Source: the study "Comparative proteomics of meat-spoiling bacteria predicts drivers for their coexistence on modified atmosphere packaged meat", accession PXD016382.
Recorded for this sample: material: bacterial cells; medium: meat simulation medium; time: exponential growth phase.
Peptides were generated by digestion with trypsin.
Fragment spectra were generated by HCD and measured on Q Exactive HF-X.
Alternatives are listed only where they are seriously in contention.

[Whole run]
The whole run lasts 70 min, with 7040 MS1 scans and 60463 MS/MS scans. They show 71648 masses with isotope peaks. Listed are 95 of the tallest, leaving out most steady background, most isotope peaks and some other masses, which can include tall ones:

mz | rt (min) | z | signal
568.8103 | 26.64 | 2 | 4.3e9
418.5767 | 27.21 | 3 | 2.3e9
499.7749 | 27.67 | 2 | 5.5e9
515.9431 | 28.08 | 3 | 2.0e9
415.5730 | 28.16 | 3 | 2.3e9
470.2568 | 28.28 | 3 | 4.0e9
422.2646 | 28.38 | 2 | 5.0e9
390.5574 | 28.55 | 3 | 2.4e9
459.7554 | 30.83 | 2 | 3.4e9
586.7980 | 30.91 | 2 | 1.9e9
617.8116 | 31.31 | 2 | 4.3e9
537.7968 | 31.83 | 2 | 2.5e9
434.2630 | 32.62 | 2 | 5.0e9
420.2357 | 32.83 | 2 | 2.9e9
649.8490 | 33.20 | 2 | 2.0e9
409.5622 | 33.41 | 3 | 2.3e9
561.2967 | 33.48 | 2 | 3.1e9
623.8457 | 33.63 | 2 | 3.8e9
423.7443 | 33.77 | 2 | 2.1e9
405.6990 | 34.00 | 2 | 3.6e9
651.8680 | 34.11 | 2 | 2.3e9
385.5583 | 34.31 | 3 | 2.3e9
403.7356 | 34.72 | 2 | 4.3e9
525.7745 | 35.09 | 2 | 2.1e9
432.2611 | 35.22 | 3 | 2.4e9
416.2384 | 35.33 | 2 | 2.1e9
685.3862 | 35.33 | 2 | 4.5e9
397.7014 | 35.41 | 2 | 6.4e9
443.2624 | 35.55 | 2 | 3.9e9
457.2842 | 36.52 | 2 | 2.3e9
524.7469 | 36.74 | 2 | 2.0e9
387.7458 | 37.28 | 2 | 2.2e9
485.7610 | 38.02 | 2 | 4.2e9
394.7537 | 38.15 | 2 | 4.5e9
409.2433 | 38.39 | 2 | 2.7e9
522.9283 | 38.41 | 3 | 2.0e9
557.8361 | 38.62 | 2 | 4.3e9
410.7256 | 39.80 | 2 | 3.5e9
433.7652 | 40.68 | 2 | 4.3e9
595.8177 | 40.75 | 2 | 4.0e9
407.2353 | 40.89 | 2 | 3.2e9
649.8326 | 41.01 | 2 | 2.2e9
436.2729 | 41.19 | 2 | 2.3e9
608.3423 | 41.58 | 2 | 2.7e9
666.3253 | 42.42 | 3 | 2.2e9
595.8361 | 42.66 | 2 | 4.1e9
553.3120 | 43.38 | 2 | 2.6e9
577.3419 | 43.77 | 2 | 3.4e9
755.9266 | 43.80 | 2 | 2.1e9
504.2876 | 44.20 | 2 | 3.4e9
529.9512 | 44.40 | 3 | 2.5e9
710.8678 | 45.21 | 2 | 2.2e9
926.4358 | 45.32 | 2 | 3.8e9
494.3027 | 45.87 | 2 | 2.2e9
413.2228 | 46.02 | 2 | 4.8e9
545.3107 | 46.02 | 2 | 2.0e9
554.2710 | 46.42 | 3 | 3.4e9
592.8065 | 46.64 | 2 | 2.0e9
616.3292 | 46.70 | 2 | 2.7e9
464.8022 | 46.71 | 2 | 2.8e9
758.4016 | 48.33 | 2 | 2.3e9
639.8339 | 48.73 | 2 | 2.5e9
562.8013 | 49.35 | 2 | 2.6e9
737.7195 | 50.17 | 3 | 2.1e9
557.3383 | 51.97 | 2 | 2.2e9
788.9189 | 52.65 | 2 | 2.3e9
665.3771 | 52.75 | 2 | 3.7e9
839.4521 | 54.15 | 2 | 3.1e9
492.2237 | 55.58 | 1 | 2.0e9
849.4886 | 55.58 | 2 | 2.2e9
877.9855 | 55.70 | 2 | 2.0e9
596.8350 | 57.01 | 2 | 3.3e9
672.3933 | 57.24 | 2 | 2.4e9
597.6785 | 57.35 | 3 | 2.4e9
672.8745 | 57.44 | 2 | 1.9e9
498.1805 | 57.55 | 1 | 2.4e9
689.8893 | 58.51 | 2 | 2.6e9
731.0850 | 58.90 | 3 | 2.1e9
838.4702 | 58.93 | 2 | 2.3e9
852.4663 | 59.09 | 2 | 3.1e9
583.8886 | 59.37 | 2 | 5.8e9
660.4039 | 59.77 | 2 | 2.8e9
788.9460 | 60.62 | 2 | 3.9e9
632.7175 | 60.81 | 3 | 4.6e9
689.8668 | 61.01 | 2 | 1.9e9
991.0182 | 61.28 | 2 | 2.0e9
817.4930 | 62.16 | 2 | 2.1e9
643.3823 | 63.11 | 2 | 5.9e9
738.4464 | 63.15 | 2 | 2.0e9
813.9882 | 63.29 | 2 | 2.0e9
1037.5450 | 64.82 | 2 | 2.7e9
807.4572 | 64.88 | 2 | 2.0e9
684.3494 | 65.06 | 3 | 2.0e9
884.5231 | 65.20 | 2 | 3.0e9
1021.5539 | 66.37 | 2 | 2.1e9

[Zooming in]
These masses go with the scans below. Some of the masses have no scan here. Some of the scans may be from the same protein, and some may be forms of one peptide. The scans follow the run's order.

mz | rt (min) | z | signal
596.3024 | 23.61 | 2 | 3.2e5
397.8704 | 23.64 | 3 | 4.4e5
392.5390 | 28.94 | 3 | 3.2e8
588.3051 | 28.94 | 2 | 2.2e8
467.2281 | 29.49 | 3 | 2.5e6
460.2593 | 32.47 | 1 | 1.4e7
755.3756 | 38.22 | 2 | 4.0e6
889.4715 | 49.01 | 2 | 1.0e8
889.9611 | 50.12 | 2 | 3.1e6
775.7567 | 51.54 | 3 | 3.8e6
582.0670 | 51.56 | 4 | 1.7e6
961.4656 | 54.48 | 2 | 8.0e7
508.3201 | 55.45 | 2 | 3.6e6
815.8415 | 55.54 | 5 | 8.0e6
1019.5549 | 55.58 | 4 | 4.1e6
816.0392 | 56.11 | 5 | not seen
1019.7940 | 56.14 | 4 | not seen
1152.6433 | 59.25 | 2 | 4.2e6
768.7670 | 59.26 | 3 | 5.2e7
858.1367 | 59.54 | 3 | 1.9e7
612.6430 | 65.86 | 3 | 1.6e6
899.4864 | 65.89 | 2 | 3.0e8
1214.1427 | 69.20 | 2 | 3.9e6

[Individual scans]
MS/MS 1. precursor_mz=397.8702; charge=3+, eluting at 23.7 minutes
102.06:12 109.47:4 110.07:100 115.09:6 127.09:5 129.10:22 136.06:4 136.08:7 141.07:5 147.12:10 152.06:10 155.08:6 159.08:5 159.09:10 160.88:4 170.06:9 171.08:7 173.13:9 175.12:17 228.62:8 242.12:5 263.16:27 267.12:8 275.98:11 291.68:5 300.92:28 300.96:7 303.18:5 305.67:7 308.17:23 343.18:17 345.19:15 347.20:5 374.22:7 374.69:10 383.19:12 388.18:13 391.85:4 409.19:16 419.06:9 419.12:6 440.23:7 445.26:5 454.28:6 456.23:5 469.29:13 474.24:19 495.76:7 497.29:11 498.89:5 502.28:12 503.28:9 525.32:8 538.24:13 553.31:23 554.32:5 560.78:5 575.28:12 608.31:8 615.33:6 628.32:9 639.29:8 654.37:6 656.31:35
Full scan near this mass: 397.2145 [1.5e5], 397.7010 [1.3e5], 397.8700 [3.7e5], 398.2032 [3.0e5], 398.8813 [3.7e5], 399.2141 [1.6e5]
Proposed sequence: ADRPITESM[Oxidation]R, probability 0.99
Protein: CTP synthase (pyrG, A0A1D2JY35)
Annotated peaks: {"553.31": "b5", "474.24": "y4-CH4SO", "175.12": "y1", "343.18": "b3", "409.19": "y3", "345.19": "y3-CH4SO", "538.24": "y4", "102.06": "imm(E)", "575.28": "y5-CH4SO", "639.29": "y5", "525.32": "a5", "440.23": "b4", "654.37": "b6", "560.78": "y9^2", "159.08": "a2"}

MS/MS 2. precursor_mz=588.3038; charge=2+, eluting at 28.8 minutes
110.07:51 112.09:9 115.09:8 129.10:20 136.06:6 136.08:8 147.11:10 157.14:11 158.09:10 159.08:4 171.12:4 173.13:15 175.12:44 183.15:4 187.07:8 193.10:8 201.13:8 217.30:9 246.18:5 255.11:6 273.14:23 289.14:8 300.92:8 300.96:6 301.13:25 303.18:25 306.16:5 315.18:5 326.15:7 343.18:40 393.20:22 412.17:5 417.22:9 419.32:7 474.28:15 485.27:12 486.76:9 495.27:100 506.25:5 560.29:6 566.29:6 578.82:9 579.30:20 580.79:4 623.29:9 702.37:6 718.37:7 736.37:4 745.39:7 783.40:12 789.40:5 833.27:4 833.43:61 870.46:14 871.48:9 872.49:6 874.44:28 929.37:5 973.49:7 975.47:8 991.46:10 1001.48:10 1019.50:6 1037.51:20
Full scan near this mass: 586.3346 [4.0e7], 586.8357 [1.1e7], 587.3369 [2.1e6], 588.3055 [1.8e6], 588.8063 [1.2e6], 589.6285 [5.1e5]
Against scan 1, this peptide measures about 16.00 Da lighter. Shared peaks include scan 1's b3 and y1. Moved by the same mass: that scan's y3 to 393.20, y5 to 623.29.
Proposed sequence: ADRPITESMR, probability 0.99
Protein: CTP synthase (pyrG, A0A1D2JY35)
Annotated peaks: {"495.27": "y8^2", "833.43": "y7", "175.12": "y1", "343.18": "b3", "393.20": "y3", "579.30": "precursor-H2O^2", "783.40": "b7", "158.09": "y1-NH3", "1001.48": "b9", "623.29": "y5", "112.09": "imm(R-NH3)", "417.22": "y7^2", "486.76": "y8-NH3^2", "187.07": "b2", "289.14": "y2-NH3", "973.49": "a9", "326.15": "b3-NH3", "718.37": "y6-H2O", "315.18": "a3", "306.16": "y2", "736.37": "y6", "159.08": "a2"}

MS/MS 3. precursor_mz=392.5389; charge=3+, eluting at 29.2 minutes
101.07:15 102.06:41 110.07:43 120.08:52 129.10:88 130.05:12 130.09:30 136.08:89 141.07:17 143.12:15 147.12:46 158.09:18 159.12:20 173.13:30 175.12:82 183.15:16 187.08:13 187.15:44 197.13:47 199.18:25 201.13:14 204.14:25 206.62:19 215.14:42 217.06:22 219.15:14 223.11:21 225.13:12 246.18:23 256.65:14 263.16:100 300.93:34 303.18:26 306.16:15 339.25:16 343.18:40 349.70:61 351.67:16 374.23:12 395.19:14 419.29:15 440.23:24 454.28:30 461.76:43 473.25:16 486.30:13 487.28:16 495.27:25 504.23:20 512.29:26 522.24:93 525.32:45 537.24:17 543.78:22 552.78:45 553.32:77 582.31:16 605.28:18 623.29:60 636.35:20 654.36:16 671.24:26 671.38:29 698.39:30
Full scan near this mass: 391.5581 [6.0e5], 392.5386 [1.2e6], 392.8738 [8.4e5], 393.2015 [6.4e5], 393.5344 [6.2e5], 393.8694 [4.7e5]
The same neutral mass as scan 2, in a different charge state and at about the same time. Recurring here: that scan's b2, b3, y1, y2, y5 and y8^2.
Proposed sequence: ADRPITESMR, probability 0.99
Protein: CTP synthase (pyrG, A0A1D2JY35)
Annotated peaks: {"522.24": "y4", "175.12": "y1", "553.32": "b5", "623.29": "y5", "525.32": "a5", "552.78": "y9^2", "102.06": "imm(E)", "343.18": "b3", "495.27": "y8^2", "440.23": "b4", "543.78": "y9-H2O^2", "504.23": "y4-H2O", "636.35": "b6-H2O", "605.28": "y5-H2O", "158.09": "y1-NH3", "654.36": "b6", "306.16": "y2", "187.08": "b2"}

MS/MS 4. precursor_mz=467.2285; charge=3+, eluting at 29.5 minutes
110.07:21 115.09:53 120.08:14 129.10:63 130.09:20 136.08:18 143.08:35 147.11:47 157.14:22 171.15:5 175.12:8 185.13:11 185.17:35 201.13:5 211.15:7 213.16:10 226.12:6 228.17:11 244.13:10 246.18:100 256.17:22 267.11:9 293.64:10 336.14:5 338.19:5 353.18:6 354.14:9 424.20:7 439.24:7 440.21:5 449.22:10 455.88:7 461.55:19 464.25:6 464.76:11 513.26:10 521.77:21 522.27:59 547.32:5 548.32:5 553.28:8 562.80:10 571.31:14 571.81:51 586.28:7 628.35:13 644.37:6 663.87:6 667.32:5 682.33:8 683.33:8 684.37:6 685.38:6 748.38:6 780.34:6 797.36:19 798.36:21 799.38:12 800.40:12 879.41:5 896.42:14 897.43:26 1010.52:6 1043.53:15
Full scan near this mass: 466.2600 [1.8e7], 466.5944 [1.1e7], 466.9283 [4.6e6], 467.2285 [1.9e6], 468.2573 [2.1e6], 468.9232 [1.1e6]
Proposed sequence: HRYEFNNTYR, probability 0.90
Protein: CTP synthase (pyrG, A0A1D2JY35)
Annotated peaks: {"110.07": "imm(H)", "461.55": "precursor-NH3^3", "136.08": "imm(Y)", "120.08": "imm(F)", "293.64": "b4^2", "175.12": "y1", "553.28": "y4", "586.28": "b4", "424.20": "b6^2", "439.24": "y3", "338.19": "y2", "440.21": "b3-NH3", "667.32": "y5"}

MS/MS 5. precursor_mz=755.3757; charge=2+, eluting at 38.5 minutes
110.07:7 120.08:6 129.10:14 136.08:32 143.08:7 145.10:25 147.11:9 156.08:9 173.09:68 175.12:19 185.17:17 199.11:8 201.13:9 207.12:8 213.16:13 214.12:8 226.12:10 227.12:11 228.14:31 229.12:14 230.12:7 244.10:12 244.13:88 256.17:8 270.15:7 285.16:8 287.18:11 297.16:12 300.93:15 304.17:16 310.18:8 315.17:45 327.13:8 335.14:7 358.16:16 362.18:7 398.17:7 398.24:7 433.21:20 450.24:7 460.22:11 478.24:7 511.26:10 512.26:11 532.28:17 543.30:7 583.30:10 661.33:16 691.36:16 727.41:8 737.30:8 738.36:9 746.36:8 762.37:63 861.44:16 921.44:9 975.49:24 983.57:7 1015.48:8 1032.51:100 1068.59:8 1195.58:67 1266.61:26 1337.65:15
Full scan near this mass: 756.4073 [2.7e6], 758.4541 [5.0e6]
Proposed sequence: TAAAYGNVTEVEER, probability 0.99
Protein: CTP synthase (pyrG, A0A1D2JY35)
Annotated peaks: {"1032.51": "y9", "244.13": "b3", "173.09": "b2", "1195.58": "y10", "762.37": "y6", "315.17": "b4", "136.08": "imm(Y)", "1266.61": "y11", "145.10": "a2", "975.49": "y8", "433.21": "y3", "175.12": "y1", "532.28": "y4", "861.44": "y7", "661.33": "y5", "304.17": "y2", "1337.65": "y12", "229.12": "EV internal", "297.16": "b4-H2O", "287.18": "a4", "460.22": "b5-H2O", "226.12": "b3-H2O", "201.13": "VT internal", "1015.48": "y9-NH3", "214.12": "NV internal", "746.36": "precursor-H2O^2", "143.08": "AA internal", "450.24": "a5", "478.24": "b5", "335.14": "YGN internal"}

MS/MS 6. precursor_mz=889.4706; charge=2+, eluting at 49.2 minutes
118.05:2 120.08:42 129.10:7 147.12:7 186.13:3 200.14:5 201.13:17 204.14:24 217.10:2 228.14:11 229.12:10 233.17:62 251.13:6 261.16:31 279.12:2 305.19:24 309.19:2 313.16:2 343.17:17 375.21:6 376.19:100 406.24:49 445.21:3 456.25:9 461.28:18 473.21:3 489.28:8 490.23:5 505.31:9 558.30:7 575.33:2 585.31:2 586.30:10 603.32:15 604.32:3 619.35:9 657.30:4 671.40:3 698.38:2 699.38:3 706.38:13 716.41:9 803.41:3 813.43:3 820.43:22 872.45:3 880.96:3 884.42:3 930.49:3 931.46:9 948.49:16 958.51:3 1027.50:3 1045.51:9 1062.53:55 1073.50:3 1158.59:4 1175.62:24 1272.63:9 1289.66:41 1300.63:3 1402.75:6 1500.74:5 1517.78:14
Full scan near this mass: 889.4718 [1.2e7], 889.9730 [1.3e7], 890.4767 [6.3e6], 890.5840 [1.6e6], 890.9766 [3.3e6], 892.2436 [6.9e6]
Proposed sequence: FIDINLNQNSNVTTGK, probability 0.99
Protein: CTP synthase (pyrG, A0A1D2JY35)
Annotated peaks: {"376.19": "b3", "233.17": "a2", "1062.53": "y10", "406.24": "y4", "120.08": "imm(F)", "1289.66": "y12", "261.16": "b2", "305.19": "y3", "204.14": "y2", "1175.62": "y11", "820.43": "y8", "461.28": "a4", "343.17": "DIN internal", "201.13": "VT internal", "948.49": "y9", "603.32": "b5", "1517.78": "y14", "706.38": "y7", "228.14": "IN internal", "586.30": "b5-NH3", "229.12": "ID internal", "456.25": "IDIN internal", "931.46": "y9-NH3", "1045.51": "y10-NH3", "1272.63": "y12-NH3", "619.35": "y6", "505.31": "y5", "716.41": "b6", "489.28": "b4", "129.10": "y1-H2O", "147.12": "y1", "1402.75": "y13", "200.14": "IN-CO internal", "1500.74": "y14-NH3", "1158.59": "y11-NH3", "186.13": "y2-H2O", "699.38": "b6-NH3", "880.96": "precursor-NH3^2", "813.43": "b7-NH3", "803.41": "y8-NH3", "930.49": "y9-H2O", "958.51": "b8", "575.33": "a5", "585.31": "b5-H2O"}

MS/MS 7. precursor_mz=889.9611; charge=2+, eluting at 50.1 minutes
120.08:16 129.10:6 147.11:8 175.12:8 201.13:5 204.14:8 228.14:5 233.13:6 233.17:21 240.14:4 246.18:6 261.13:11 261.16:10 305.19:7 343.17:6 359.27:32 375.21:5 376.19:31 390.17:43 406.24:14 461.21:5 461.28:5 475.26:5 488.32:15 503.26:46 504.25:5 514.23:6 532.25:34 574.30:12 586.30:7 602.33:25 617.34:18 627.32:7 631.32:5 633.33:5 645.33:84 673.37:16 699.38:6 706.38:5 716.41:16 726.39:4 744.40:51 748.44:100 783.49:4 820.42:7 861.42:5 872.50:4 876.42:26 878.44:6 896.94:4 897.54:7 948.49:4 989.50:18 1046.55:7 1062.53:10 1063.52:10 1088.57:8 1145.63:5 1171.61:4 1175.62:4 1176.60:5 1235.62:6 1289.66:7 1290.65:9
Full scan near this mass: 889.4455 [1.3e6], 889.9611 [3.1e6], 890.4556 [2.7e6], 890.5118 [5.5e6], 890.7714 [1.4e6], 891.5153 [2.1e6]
Against scan 6, the neutral mass is about 0.98 Da heavier. The peaks in common include scan 6's b6, y1, y2, y3, y4, y7, y8 and y9. Shifted by that mass: that scan's y10 to 1063.52, y11 to 1176.60, y12 to 1290.65.
Proposed sequence: FIDINLN[Deamidated]QNSNVTTGK, probability 0.85 / FIDIN[Deamidated]LNQNSNVTTGK, probability 0.10 / FIDINLNQNSNVTTGK via the M+1 peak, probability 0.05
Protein: CTP synthase (pyrG, A0A1D2JY35)
Annotated peaks for the first candidate: {"376.19": "b3", "602.33": "y6-NH3", "233.17": "a2", "120.08": "imm(F)", "716.41": "b6", "406.24": "y4", "1063.52": "y10", "261.16": "b2", "1290.65": "y12", "147.11": "y1", "204.14": "y2", "305.19": "y3", "820.42": "y8", "586.30": "b5-NH3", "129.10": "y1-H2O", "699.38": "b6-NH3", "343.17": "DIN internal", "706.38": "y7", "1176.60": "y11", "948.49": "y9"}

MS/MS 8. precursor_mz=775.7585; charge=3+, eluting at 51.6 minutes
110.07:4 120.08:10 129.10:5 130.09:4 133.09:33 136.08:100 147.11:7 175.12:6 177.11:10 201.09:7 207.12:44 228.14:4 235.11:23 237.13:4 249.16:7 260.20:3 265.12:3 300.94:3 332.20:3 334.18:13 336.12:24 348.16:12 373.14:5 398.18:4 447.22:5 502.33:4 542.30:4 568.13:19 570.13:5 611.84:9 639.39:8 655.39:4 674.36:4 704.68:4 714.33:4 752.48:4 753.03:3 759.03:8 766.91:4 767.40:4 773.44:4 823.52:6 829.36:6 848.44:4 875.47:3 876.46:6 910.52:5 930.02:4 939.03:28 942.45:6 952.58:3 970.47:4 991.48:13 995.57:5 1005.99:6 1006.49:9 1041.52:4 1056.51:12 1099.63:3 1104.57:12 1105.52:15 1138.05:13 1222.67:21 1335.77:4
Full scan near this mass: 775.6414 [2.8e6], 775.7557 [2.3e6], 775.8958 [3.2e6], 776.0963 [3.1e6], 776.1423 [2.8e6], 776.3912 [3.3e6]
Proposed sequence: GDYLGGTVQVIPHITNEIKDR, probability 0.90
Protein: CTP synthase (pyrG, A0A1D2JY35)
Annotated peaks: {"136.08": "imm(Y)", "939.03": "y17^2", "336.12": "b3", "1222.67": "y10", "611.84": "y10^2", "175.12": "y1", "995.57": "y18^2", "910.52": "y16^2", "110.07": "imm(H)", "228.14": "LGG internal", "930.02": "y17-H2O^2", "773.44": "y13-NH3^2", "875.47": "y7"}
Apparently also in the isolation window: LGYIYLDTGAM[Oxidation]YR (2+, m/z 776.39): b3 334.18, y6 714.33, y7 829.36, y8 942.45

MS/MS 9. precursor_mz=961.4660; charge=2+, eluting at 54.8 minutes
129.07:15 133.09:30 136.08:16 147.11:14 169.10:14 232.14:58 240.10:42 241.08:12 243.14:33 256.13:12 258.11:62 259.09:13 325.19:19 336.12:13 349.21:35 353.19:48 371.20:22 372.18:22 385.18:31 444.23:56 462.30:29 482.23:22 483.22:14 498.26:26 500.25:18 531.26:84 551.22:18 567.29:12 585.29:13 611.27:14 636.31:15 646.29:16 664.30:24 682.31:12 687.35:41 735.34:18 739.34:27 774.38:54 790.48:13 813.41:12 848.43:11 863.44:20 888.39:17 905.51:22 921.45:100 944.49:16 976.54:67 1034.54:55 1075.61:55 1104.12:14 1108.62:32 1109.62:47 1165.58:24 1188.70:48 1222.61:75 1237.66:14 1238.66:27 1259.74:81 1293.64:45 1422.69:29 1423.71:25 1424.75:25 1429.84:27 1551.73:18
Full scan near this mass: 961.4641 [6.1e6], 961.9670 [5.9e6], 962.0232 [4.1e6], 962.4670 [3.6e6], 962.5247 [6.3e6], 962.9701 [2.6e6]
Proposed sequence: EQLEEAGMIFSGVSPDGR, probability 0.99
Protein: CTP synthase (pyrG, A0A1D2JY35)
Annotated peaks: {"921.45": "y9", "531.26": "y5", "1222.61": "y12", "258.11": "b2", "232.14": "y2", "444.23": "y4", "1034.54": "y10", "774.38": "y8", "353.19": "b3-H2O", "1293.64": "y13", "240.10": "b2-H2O", "687.35": "y7", "243.14": "LE internal", "1422.69": "y14", "739.34": "b7-H2O", "1165.58": "y11", "482.23": "b4-H2O", "371.20": "b3", "372.18": "LEE internal", "500.25": "b4", "1551.73": "y15", "888.39": "b8", "129.07": "AG internal", "611.27": "b5-H2O", "682.31": "b6-H2O", "241.08": "b2-NH3"}
Apparently also in the isolation window: GYDSAGIALVADQTVITTK (2+, m/z 962.02): y1 147.11, b3 336.12, y3 349.21, y4 462.30, b6 551.22, b7 664.30, b8 735.34, y7 790.48, b9 848.43, y8 905.51, y9 976.54, y10 1075.61, y11 1188.70, y12 1259.74, y14 1429.84

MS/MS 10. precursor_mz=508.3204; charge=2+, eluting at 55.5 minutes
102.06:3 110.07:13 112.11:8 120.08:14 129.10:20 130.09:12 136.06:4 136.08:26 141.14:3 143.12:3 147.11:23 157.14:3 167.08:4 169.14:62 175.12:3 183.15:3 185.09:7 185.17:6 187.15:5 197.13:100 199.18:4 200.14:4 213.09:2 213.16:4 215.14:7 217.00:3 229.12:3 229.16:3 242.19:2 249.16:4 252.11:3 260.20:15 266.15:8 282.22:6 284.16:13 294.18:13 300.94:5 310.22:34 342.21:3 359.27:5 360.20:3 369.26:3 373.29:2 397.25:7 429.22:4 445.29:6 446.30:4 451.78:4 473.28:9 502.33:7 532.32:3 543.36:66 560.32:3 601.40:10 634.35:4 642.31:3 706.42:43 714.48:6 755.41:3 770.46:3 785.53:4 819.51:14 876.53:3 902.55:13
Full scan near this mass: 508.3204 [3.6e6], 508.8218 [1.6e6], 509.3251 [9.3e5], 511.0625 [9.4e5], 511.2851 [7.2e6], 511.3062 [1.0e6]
Proposed sequence: [Delta:H(2)C(2)]-LGLYPSVLK, probability 0.60
Protein: CTP synthase (pyrG, A0A1D2JY35), if the peptide is right
Annotated peaks: {"197.13": "b2", "543.36": "y5", "169.14": "a2", "706.42": "y6", "310.22": "b3", "136.08": "imm(Y)", "147.11": "y1", "129.10": "y1-H2O", "260.20": "y2", "819.51": "y7", "284.16": "PSV internal", "130.09": "y1-NH3", "473.28": "b4", "112.11": "a1", "266.15": "PSV-H2O internal", "397.25": "PSVL internal", "215.14": "y4-NH3^2", "185.09": "PS internal", "185.17": "VL-CO internal", "282.22": "a3", "445.29": "a4", "359.27": "y3", "446.30": "y4", "213.16": "VL internal", "167.08": "PS-H2O internal", "876.53": "y8", "242.19": "y2-H2O"}

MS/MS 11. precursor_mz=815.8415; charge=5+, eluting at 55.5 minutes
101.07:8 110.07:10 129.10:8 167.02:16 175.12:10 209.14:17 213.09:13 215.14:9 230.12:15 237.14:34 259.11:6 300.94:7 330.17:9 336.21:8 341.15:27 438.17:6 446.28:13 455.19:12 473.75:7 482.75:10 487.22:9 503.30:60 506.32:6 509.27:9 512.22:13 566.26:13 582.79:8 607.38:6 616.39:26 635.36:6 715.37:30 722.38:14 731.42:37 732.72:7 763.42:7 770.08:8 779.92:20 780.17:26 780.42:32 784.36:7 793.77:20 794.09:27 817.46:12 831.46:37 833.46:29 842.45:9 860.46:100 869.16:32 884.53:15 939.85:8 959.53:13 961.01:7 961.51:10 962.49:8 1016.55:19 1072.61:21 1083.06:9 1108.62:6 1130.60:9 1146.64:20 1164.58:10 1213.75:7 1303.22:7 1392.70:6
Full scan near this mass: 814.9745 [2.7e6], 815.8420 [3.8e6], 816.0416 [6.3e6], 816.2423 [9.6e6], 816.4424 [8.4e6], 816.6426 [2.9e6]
Proposed sequence: HVVGLEGANSAEIDPETKHPIIALLPDQNGVEDLGGTLR, probability 0.99
Protein: CTP synthase (pyrG, A0A1D2JY35)
Annotated peaks: {"860.46": "y8", "503.30": "y5", "831.46": "b24^3", "731.42": "y7", "237.14": "b2", "869.16": "b25^3", "341.15": "PDQ internal", "616.39": "y6", "793.77": "b23^3", "1016.55": "y10", "209.14": "a2", "213.09": "DP internal", "512.22": "PDQNG internal", "446.28": "y4", "959.53": "y9", "455.19": "PDQN internal", "1164.58": "b12", "175.12": "y1", "482.75": "b10^2", "110.07": "imm(H)", "842.45": "y8-H2O", "1130.60": "y11", "215.14": "TL internal", "509.27": "b11-H2O^2", "101.07": "imm(Q)", "582.79": "b12^2", "770.08": "b22^3", "939.85": "b27^3", "336.21": "b3", "1303.22": "b25^2", "473.75": "b10-H2O^2", "763.42": "b8", "1392.70": "b14", "635.36": "b6", "506.32": "b5"}

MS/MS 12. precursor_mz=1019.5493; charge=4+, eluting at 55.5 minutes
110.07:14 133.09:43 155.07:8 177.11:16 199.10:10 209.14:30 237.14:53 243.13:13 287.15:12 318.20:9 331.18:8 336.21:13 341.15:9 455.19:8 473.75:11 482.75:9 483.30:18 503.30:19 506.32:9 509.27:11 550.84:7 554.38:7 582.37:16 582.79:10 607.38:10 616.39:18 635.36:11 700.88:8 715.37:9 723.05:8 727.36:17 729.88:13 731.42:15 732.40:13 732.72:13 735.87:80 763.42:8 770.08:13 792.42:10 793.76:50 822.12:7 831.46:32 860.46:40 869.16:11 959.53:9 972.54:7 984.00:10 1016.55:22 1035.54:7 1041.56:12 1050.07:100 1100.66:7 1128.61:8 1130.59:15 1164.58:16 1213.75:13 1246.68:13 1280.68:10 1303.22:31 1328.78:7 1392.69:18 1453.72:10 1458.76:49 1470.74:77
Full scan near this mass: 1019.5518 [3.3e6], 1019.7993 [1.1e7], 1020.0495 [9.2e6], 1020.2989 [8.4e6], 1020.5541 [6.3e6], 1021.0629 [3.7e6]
The same neutral mass as scan 11, in a different charge state and at about the same time. The peaks in common include that scan's b25^3, y5, y6, y7, y8, y9, y10 and y11.
Proposed sequence: HVVGLEGANSAEIDPETKHPIIALLPDQNGVEDLGGTLR, probability 0.99
Protein: CTP synthase (pyrG, A0A1D2JY35)
Annotated peaks: {"735.87": "y14^2", "1470.74": "y14", "237.14": "b2", "793.76": "b23^3", "860.46": "y8", "831.46": "b24^3", "1303.22": "b25^2", "209.14": "a2", "1016.55": "y10", "503.30": "y5", "1392.69": "b14", "616.39": "y6", "727.36": "y14-NH3^2", "1164.58": "b12", "1130.59": "y11", "731.42": "y7", "110.07": "imm(H)", "770.08": "b22^3", "1246.68": "b24^2", "336.21": "b3", "509.27": "b11-H2O^2", "635.36": "b6", "869.16": "b25^3", "473.75": "b10-H2O^2", "1453.72": "y14-NH3", "792.42": "y15^2", "582.79": "b12^2", "984.00": "b19-H2O^2", "341.15": "PDQ internal", "318.20": "b3-H2O", "506.32": "b5", "482.75": "b10^2", "959.53": "y9", "763.42": "b8", "1128.61": "y32^3", "455.19": "PDQN internal", "1035.54": "b11"}

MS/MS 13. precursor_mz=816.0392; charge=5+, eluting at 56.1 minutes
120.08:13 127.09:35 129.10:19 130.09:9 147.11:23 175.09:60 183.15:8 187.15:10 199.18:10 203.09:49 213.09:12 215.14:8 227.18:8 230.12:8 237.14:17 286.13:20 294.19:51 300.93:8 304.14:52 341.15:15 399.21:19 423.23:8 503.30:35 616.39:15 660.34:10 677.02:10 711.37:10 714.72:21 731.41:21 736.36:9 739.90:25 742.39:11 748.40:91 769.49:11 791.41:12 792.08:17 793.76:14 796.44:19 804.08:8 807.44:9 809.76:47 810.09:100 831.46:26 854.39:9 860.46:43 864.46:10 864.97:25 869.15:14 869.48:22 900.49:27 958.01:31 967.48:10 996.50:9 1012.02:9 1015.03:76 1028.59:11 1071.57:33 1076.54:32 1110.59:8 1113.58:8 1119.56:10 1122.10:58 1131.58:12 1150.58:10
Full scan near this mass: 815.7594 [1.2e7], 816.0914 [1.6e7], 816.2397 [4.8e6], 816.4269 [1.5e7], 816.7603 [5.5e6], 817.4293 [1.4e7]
Relative to scan 11, this peptide measures about 0.99 Da heavier. Shared peaks include that scan's b2, b23^3, b24^3, b25^3, y5, y6, y7 and y8. Shifted by that mass: that scan's y11 to 1131.58.
Proposed sequence: HVVGLEGANSAEIDPETKHPIIALLPDQN[Deamidated]GVEDLGGTLR, probability 0.55
Protein: CTP synthase (pyrG, A0A1D2JY35), if the peptide is right
Annotated peaks: {"860.46": "y8", "503.30": "y5", "831.46": "b24^3", "731.41": "y7", "237.14": "b2", "616.39": "y6", "869.15": "b25^3", "793.76": "b23^3", "1131.58": "y11", "736.36": "y14^2", "1113.58": "y11-H2O"}

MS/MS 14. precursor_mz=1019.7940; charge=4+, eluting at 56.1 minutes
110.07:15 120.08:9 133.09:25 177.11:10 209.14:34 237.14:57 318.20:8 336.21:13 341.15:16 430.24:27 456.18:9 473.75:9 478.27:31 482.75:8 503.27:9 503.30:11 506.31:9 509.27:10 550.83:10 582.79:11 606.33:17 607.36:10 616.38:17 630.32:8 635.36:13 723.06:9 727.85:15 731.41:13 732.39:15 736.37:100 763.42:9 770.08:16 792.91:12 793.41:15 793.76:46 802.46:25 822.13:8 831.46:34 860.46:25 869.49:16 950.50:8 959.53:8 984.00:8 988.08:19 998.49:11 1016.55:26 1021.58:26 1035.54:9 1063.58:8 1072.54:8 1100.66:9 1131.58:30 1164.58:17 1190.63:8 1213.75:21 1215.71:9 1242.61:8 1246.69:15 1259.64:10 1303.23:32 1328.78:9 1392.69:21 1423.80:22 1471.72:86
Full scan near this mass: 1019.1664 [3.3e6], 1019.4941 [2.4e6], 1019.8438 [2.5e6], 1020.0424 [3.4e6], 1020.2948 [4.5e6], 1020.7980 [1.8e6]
Relative to scan 11, the neutral mass is about 0.98 Da heavier. Recurring here: scan 11's b24^3, b25^2, y5, y6, y7, y8, y9 and y10. Moved by the same mass: scan 11's y11 to 1131.58.
Proposed sequence: HVVGLEGANSAEIDPETKHPIIALLPDQN[Deamidated]GVEDLGGTLR, probability 0.99
Protein: CTP synthase (pyrG, A0A1D2JY35)
Annotated peaks: {"736.37": "y14^2", "1471.72": "y14", "237.14": "b2", "793.76": "b23^3", "209.14": "a2", "831.46": "b24^3", "1303.23": "b25^2", "1131.58": "y11", "430.24": "b9-H2O^2", "1016.55": "y10", "860.46": "y8", "1392.69": "b14", "616.38": "y6", "1164.58": "b12", "770.08": "b22^3", "341.15": "PDQ internal", "732.39": "b21^3", "1246.69": "b24^2", "110.07": "imm(H)", "793.41": "y15^2 M+1", "727.85": "y14-NH3^2", "336.21": "b3", "635.36": "b6", "731.41": "y7", "792.91": "y15^2", "503.30": "y5", "582.79": "b12^2", "509.27": "b11-H2O^2", "607.36": "a6", "1259.64": "y12", "763.42": "b8", "473.75": "b10-H2O^2", "1035.54": "b11", "506.31": "b5", "456.18": "PDQN[Deamidated] internal", "959.53": "y9", "482.75": "b10^2", "630.32": "y12^2", "318.20": "b3-H2O", "1242.61": "y12-NH3", "984.00": "b19-H2O^2"}

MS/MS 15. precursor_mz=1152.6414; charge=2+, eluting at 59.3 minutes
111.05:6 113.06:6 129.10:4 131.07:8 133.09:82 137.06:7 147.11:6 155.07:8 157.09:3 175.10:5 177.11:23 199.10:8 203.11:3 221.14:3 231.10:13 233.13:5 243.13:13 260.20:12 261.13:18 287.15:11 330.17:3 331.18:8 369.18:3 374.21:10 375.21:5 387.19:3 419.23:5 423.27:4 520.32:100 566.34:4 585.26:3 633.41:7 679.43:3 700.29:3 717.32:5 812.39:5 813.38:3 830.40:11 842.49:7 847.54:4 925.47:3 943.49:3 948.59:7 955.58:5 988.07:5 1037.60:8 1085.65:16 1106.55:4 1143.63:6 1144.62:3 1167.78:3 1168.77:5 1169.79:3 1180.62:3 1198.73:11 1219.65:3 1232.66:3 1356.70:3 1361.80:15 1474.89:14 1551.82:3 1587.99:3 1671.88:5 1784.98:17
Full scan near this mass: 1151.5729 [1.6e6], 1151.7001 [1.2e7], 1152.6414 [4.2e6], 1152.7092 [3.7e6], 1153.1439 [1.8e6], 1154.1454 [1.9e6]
Proposed sequence: TEVGSENILYLHTTLIPYIK, probability 0.99
Protein: CTP synthase (pyrG, A0A1D2JY35)
Annotated peaks: {"520.32": "y4", "261.13": "PY internal", "1784.98": "b16", "1085.65": "y9", "1361.80": "y11", "1474.89": "y12", "231.10": "b2", "260.20": "y2", "1198.73": "y10", "830.40": "b8", "374.21": "IPY internal", "1037.60": "y18^2", "948.59": "y8", "633.41": "y5", "1143.63": "precursor-H2O^2", "147.11": "y1", "717.32": "b7", "233.13": "PY-CO internal", "988.07": "y17^2", "1671.88": "b15", "812.39": "b8-H2O", "847.54": "y7", "129.10": "y1-H2O", "1106.55": "b10", "423.27": "y3", "1356.70": "b12", "203.11": "a2", "330.17": "b3", "387.19": "b4", "943.49": "b9", "369.18": "b4-H2O", "700.29": "b7-NH3", "585.26": "b6-H2O", "813.38": "b8-NH3", "925.47": "b9-H2O"}

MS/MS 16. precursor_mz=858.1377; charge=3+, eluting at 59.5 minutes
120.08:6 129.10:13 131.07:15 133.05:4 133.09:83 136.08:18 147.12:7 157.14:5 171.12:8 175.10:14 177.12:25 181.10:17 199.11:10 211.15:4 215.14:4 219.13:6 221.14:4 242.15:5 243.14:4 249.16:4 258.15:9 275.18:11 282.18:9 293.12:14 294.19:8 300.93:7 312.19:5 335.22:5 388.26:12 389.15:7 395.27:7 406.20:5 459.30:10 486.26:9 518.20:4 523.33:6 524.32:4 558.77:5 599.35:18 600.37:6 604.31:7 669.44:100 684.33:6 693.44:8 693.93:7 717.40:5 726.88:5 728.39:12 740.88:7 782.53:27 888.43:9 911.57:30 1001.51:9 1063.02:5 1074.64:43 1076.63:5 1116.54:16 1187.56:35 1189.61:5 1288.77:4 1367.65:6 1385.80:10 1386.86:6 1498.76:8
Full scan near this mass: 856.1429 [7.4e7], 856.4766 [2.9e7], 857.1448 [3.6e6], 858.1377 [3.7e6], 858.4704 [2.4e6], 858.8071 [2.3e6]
Proposed sequence: KEEVIEC[Carbamidomethyl]IDAPTLYEIPLALQK, probability 0.99
Protein: CTP synthase (pyrG, A0A1D2JY35)
Annotated peaks: {"669.44": "y6", "1074.64": "y9", "911.57": "y8", "782.53": "y7", "599.35": "b5", "136.08": "imm(Y)", "181.10": "PT-H2O internal", "1116.54": "b9", "293.12": "YE internal", "129.10": "y1-H2O", "388.26": "y3", "728.39": "b6", "275.18": "y2", "459.30": "y4", "199.11": "PT internal", "1385.80": "y12", "1001.51": "b8", "258.15": "b2", "888.43": "b7", "282.18": "PLA internal", "486.26": "b4", "1498.76": "b13", "171.12": "PT-CO internal", "294.19": "PTL-H2O internal", "604.31": "PTLYE internal", "395.27": "IPLA internal", "147.12": "y1", "740.88": "b13-H2O^2", "389.15": "C[Carbamidomethyl]ID internal", "684.33": "b12-H2O^2", "1367.65": "b12-H2O", "523.33": "PLALQ internal", "406.20": "LYE internal", "558.77": "b9^2", "242.15": "LQ internal", "335.22": "y6^2", "312.19": "PTL internal", "1288.77": "y11", "518.20": "EC[Carbamidomethyl]ID internal", "243.14": "IE internal", "133.05": "imm(C(cam))", "215.14": "TL internal", "211.15": "IP internal"}

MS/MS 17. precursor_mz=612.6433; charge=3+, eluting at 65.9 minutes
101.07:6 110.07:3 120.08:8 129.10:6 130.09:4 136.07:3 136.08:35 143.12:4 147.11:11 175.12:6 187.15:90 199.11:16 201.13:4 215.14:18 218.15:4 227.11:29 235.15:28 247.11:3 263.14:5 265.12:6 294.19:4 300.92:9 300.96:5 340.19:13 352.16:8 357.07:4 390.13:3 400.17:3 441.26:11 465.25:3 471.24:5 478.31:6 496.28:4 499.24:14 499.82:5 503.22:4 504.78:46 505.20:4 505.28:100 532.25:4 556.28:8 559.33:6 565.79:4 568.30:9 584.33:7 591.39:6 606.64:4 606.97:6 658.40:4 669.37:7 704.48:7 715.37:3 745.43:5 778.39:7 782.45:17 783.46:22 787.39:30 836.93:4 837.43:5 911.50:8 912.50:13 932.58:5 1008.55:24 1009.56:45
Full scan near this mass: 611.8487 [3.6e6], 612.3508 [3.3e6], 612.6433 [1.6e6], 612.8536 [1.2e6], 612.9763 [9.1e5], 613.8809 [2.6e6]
Proposed sequence: YVSLQDAYLSVAEALR + a calcium ion in place of two protons (+37.947 Da) (site open), probability 0.35
Protein: CTP synthase (pyrG, A0A1D2JY35), if the peptide is right
Annotated peaks: {"136.08": "imm(Y)", "787.39": "y14^2", "235.15": "a2", "778.39": "y14-H2O^2", "175.12": "y1", "101.07": "imm(Q)", "559.33": "y5", "606.97": "precursor-NH3^3", "837.43": "y15^2 M+1", "263.14": "b2", "745.43": "y7", "836.93": "y15^2", "606.64": "precursor-H2O^3", "658.40": "y6"}

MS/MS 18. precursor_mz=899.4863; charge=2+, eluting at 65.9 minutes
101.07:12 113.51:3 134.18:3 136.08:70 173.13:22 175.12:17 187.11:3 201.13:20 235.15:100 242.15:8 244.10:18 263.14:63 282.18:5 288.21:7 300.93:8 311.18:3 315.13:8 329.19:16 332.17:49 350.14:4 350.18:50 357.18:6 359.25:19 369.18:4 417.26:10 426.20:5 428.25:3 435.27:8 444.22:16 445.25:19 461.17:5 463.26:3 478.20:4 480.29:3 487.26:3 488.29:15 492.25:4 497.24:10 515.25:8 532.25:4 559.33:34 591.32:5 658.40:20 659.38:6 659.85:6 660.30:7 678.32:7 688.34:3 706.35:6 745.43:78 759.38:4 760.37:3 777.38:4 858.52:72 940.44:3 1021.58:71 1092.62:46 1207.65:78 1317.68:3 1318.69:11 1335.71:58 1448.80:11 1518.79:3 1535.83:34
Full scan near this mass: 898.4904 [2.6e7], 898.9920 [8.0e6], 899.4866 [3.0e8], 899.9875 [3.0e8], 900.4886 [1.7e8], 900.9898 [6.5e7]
Proposed sequence: YVSLQDAYLSVAEALR, probability 0.99
Protein: CTP synthase (pyrG, A0A1D2JY35)
Annotated peaks: {"235.15": "a2", "1207.65": "y11", "745.43": "y7", "858.52": "y8", "1021.58": "y9", "136.08": "imm(Y)", "263.14": "b2", "1335.71": "y12", "350.18": "b3", "332.17": "b3-H2O", "1092.62": "y10", "1535.83": "y14", "559.33": "y5", "173.13": "SL-CO internal", "658.40": "y6", "201.13": "SL internal", "359.25": "y3", "445.25": "b4-H2O", "244.10": "QD internal", "175.12": "y1", "444.22": "SLQD internal", "329.19": "SLQ internal", "488.29": "y4", "101.07": "imm(Q)", "1448.80": "y13", "1318.69": "y12-NH3", "315.13": "QDA internal", "242.15": "LQ internal", "435.27": "a4", "288.21": "y2", "357.18": "LQD internal", "706.35": "b6", "591.32": "b5", "350.14": "DAY internal", "777.38": "b7", "478.20": "QDAY internal", "759.38": "b7-H2O", "463.26": "b4", "428.25": "VSLQ internal", "187.11": "VS internal", "688.34": "b6-H2O", "311.18": "SLQ-H2O internal"}

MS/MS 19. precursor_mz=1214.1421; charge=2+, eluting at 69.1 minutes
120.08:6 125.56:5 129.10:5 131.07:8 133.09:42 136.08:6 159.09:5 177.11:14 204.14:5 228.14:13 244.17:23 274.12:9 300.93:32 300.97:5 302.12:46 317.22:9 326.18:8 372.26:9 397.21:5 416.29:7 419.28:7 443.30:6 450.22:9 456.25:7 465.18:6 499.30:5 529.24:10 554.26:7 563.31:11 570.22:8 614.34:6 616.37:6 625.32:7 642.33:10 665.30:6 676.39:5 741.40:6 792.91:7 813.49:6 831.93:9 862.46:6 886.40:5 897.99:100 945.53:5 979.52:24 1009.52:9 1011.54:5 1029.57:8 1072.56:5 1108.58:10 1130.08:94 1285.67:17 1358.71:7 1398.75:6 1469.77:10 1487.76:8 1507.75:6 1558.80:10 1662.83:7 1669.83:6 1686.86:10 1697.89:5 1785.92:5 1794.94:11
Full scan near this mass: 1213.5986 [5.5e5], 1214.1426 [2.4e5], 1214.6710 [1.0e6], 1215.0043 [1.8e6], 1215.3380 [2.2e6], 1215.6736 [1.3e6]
Proposed sequence: INIDWVQAEDITAENVAEVLGK, probability 0.99
Protein: CTP synthase (pyrG, A0A1D2JY35)
Annotated peaks: {"228.14": "b2", "1558.80": "y15", "1686.86": "y16", "642.33": "b5", "1469.77": "y14-H2O", "317.22": "y3", "1487.76": "y14", "1029.57": "y10", "416.29": "y4", "456.25": "b4", "1358.71": "y13", "741.40": "b6", "1669.83": "y16-NH3", "614.34": "a5", "616.37": "y6", "159.09": "imm(W)", "129.10": "y1-H2O", "1011.54": "y10-H2O", "204.14": "y2", "1785.92": "y17"}

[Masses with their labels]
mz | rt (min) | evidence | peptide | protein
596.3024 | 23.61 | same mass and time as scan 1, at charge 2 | ADRPITESM[Oxidation]R | pyrG
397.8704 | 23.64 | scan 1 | ADRPITESM[Oxidation]R | pyrG
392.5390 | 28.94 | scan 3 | ADRPITESMR | pyrG
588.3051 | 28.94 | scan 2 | ADRPITESMR | pyrG
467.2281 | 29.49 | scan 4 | HRYEFNNTYR | pyrG
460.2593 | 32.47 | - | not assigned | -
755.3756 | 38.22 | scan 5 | TAAAYGNVTEVEER | pyrG
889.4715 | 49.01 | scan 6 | FIDINLNQNSNVTTGK | pyrG
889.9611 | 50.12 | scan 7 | FIDINLN[Deamidated]QNSNVTTGK (modification uncertain) | pyrG
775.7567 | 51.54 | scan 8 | GDYLGGTVQVIPHITNEIKDR | pyrG
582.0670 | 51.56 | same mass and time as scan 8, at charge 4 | GDYLGGTVQVIPHITNEIKDR | pyrG
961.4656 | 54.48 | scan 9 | EQLEEAGMIFSGVSPDGR | pyrG
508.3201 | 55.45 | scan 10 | [Delta:H(2)C(2)]-LGLYPSVLK (uncertain) | pyrG, if the peptide is right
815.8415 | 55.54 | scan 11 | HVVGLEGANSAEIDPETKHPIIALLPDQNGVEDLGGTLR | pyrG
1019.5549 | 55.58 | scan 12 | HVVGLEGANSAEIDPETKHPIIALLPDQNGVEDLGGTLR | pyrG
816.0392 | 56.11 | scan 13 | HVVGLEGANSAEIDPETKHPIIALLPDQN[Deamidated]GVEDLGGTLR (uncertain) | pyrG, if the peptide is right
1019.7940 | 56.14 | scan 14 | HVVGLEGANSAEIDPETKHPIIALLPDQN[Deamidated]GVEDLGGTLR | pyrG
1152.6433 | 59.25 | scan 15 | TEVGSENILYLHTTLIPYIK | pyrG
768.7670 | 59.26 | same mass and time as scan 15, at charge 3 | TEVGSENILYLHTTLIPYIK | pyrG
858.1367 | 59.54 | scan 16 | KEEVIEC[Carbamidomethyl]IDAPTLYEIPLALQK | pyrG
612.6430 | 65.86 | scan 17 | YVSLQDAYLSVAEALR + a calcium ion in place of two protons (+37.947 Da) (site open) (only a guess) | pyrG, if the peptide is right
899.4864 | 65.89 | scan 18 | YVSLQDAYLSVAEALR | pyrG
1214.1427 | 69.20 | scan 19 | INIDWVQAEDITAENVAEVLGK | pyrG

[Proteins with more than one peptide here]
- Scans 1, 2, 3, 4, 5, 6, 7, 8, 9, 11, 12, 14, 15, 16, 18 and 19: 11 peptides of CTP synthase (pyrG, A0A1D2JY35). These scans cover residues 78-93, 105-125, 163-182, 213-222, 233-254, 299-314, 324-345, 394-432, 446-459 and 462-489 of its 533 residues. Scans 10, 13 and 17 may belong here too.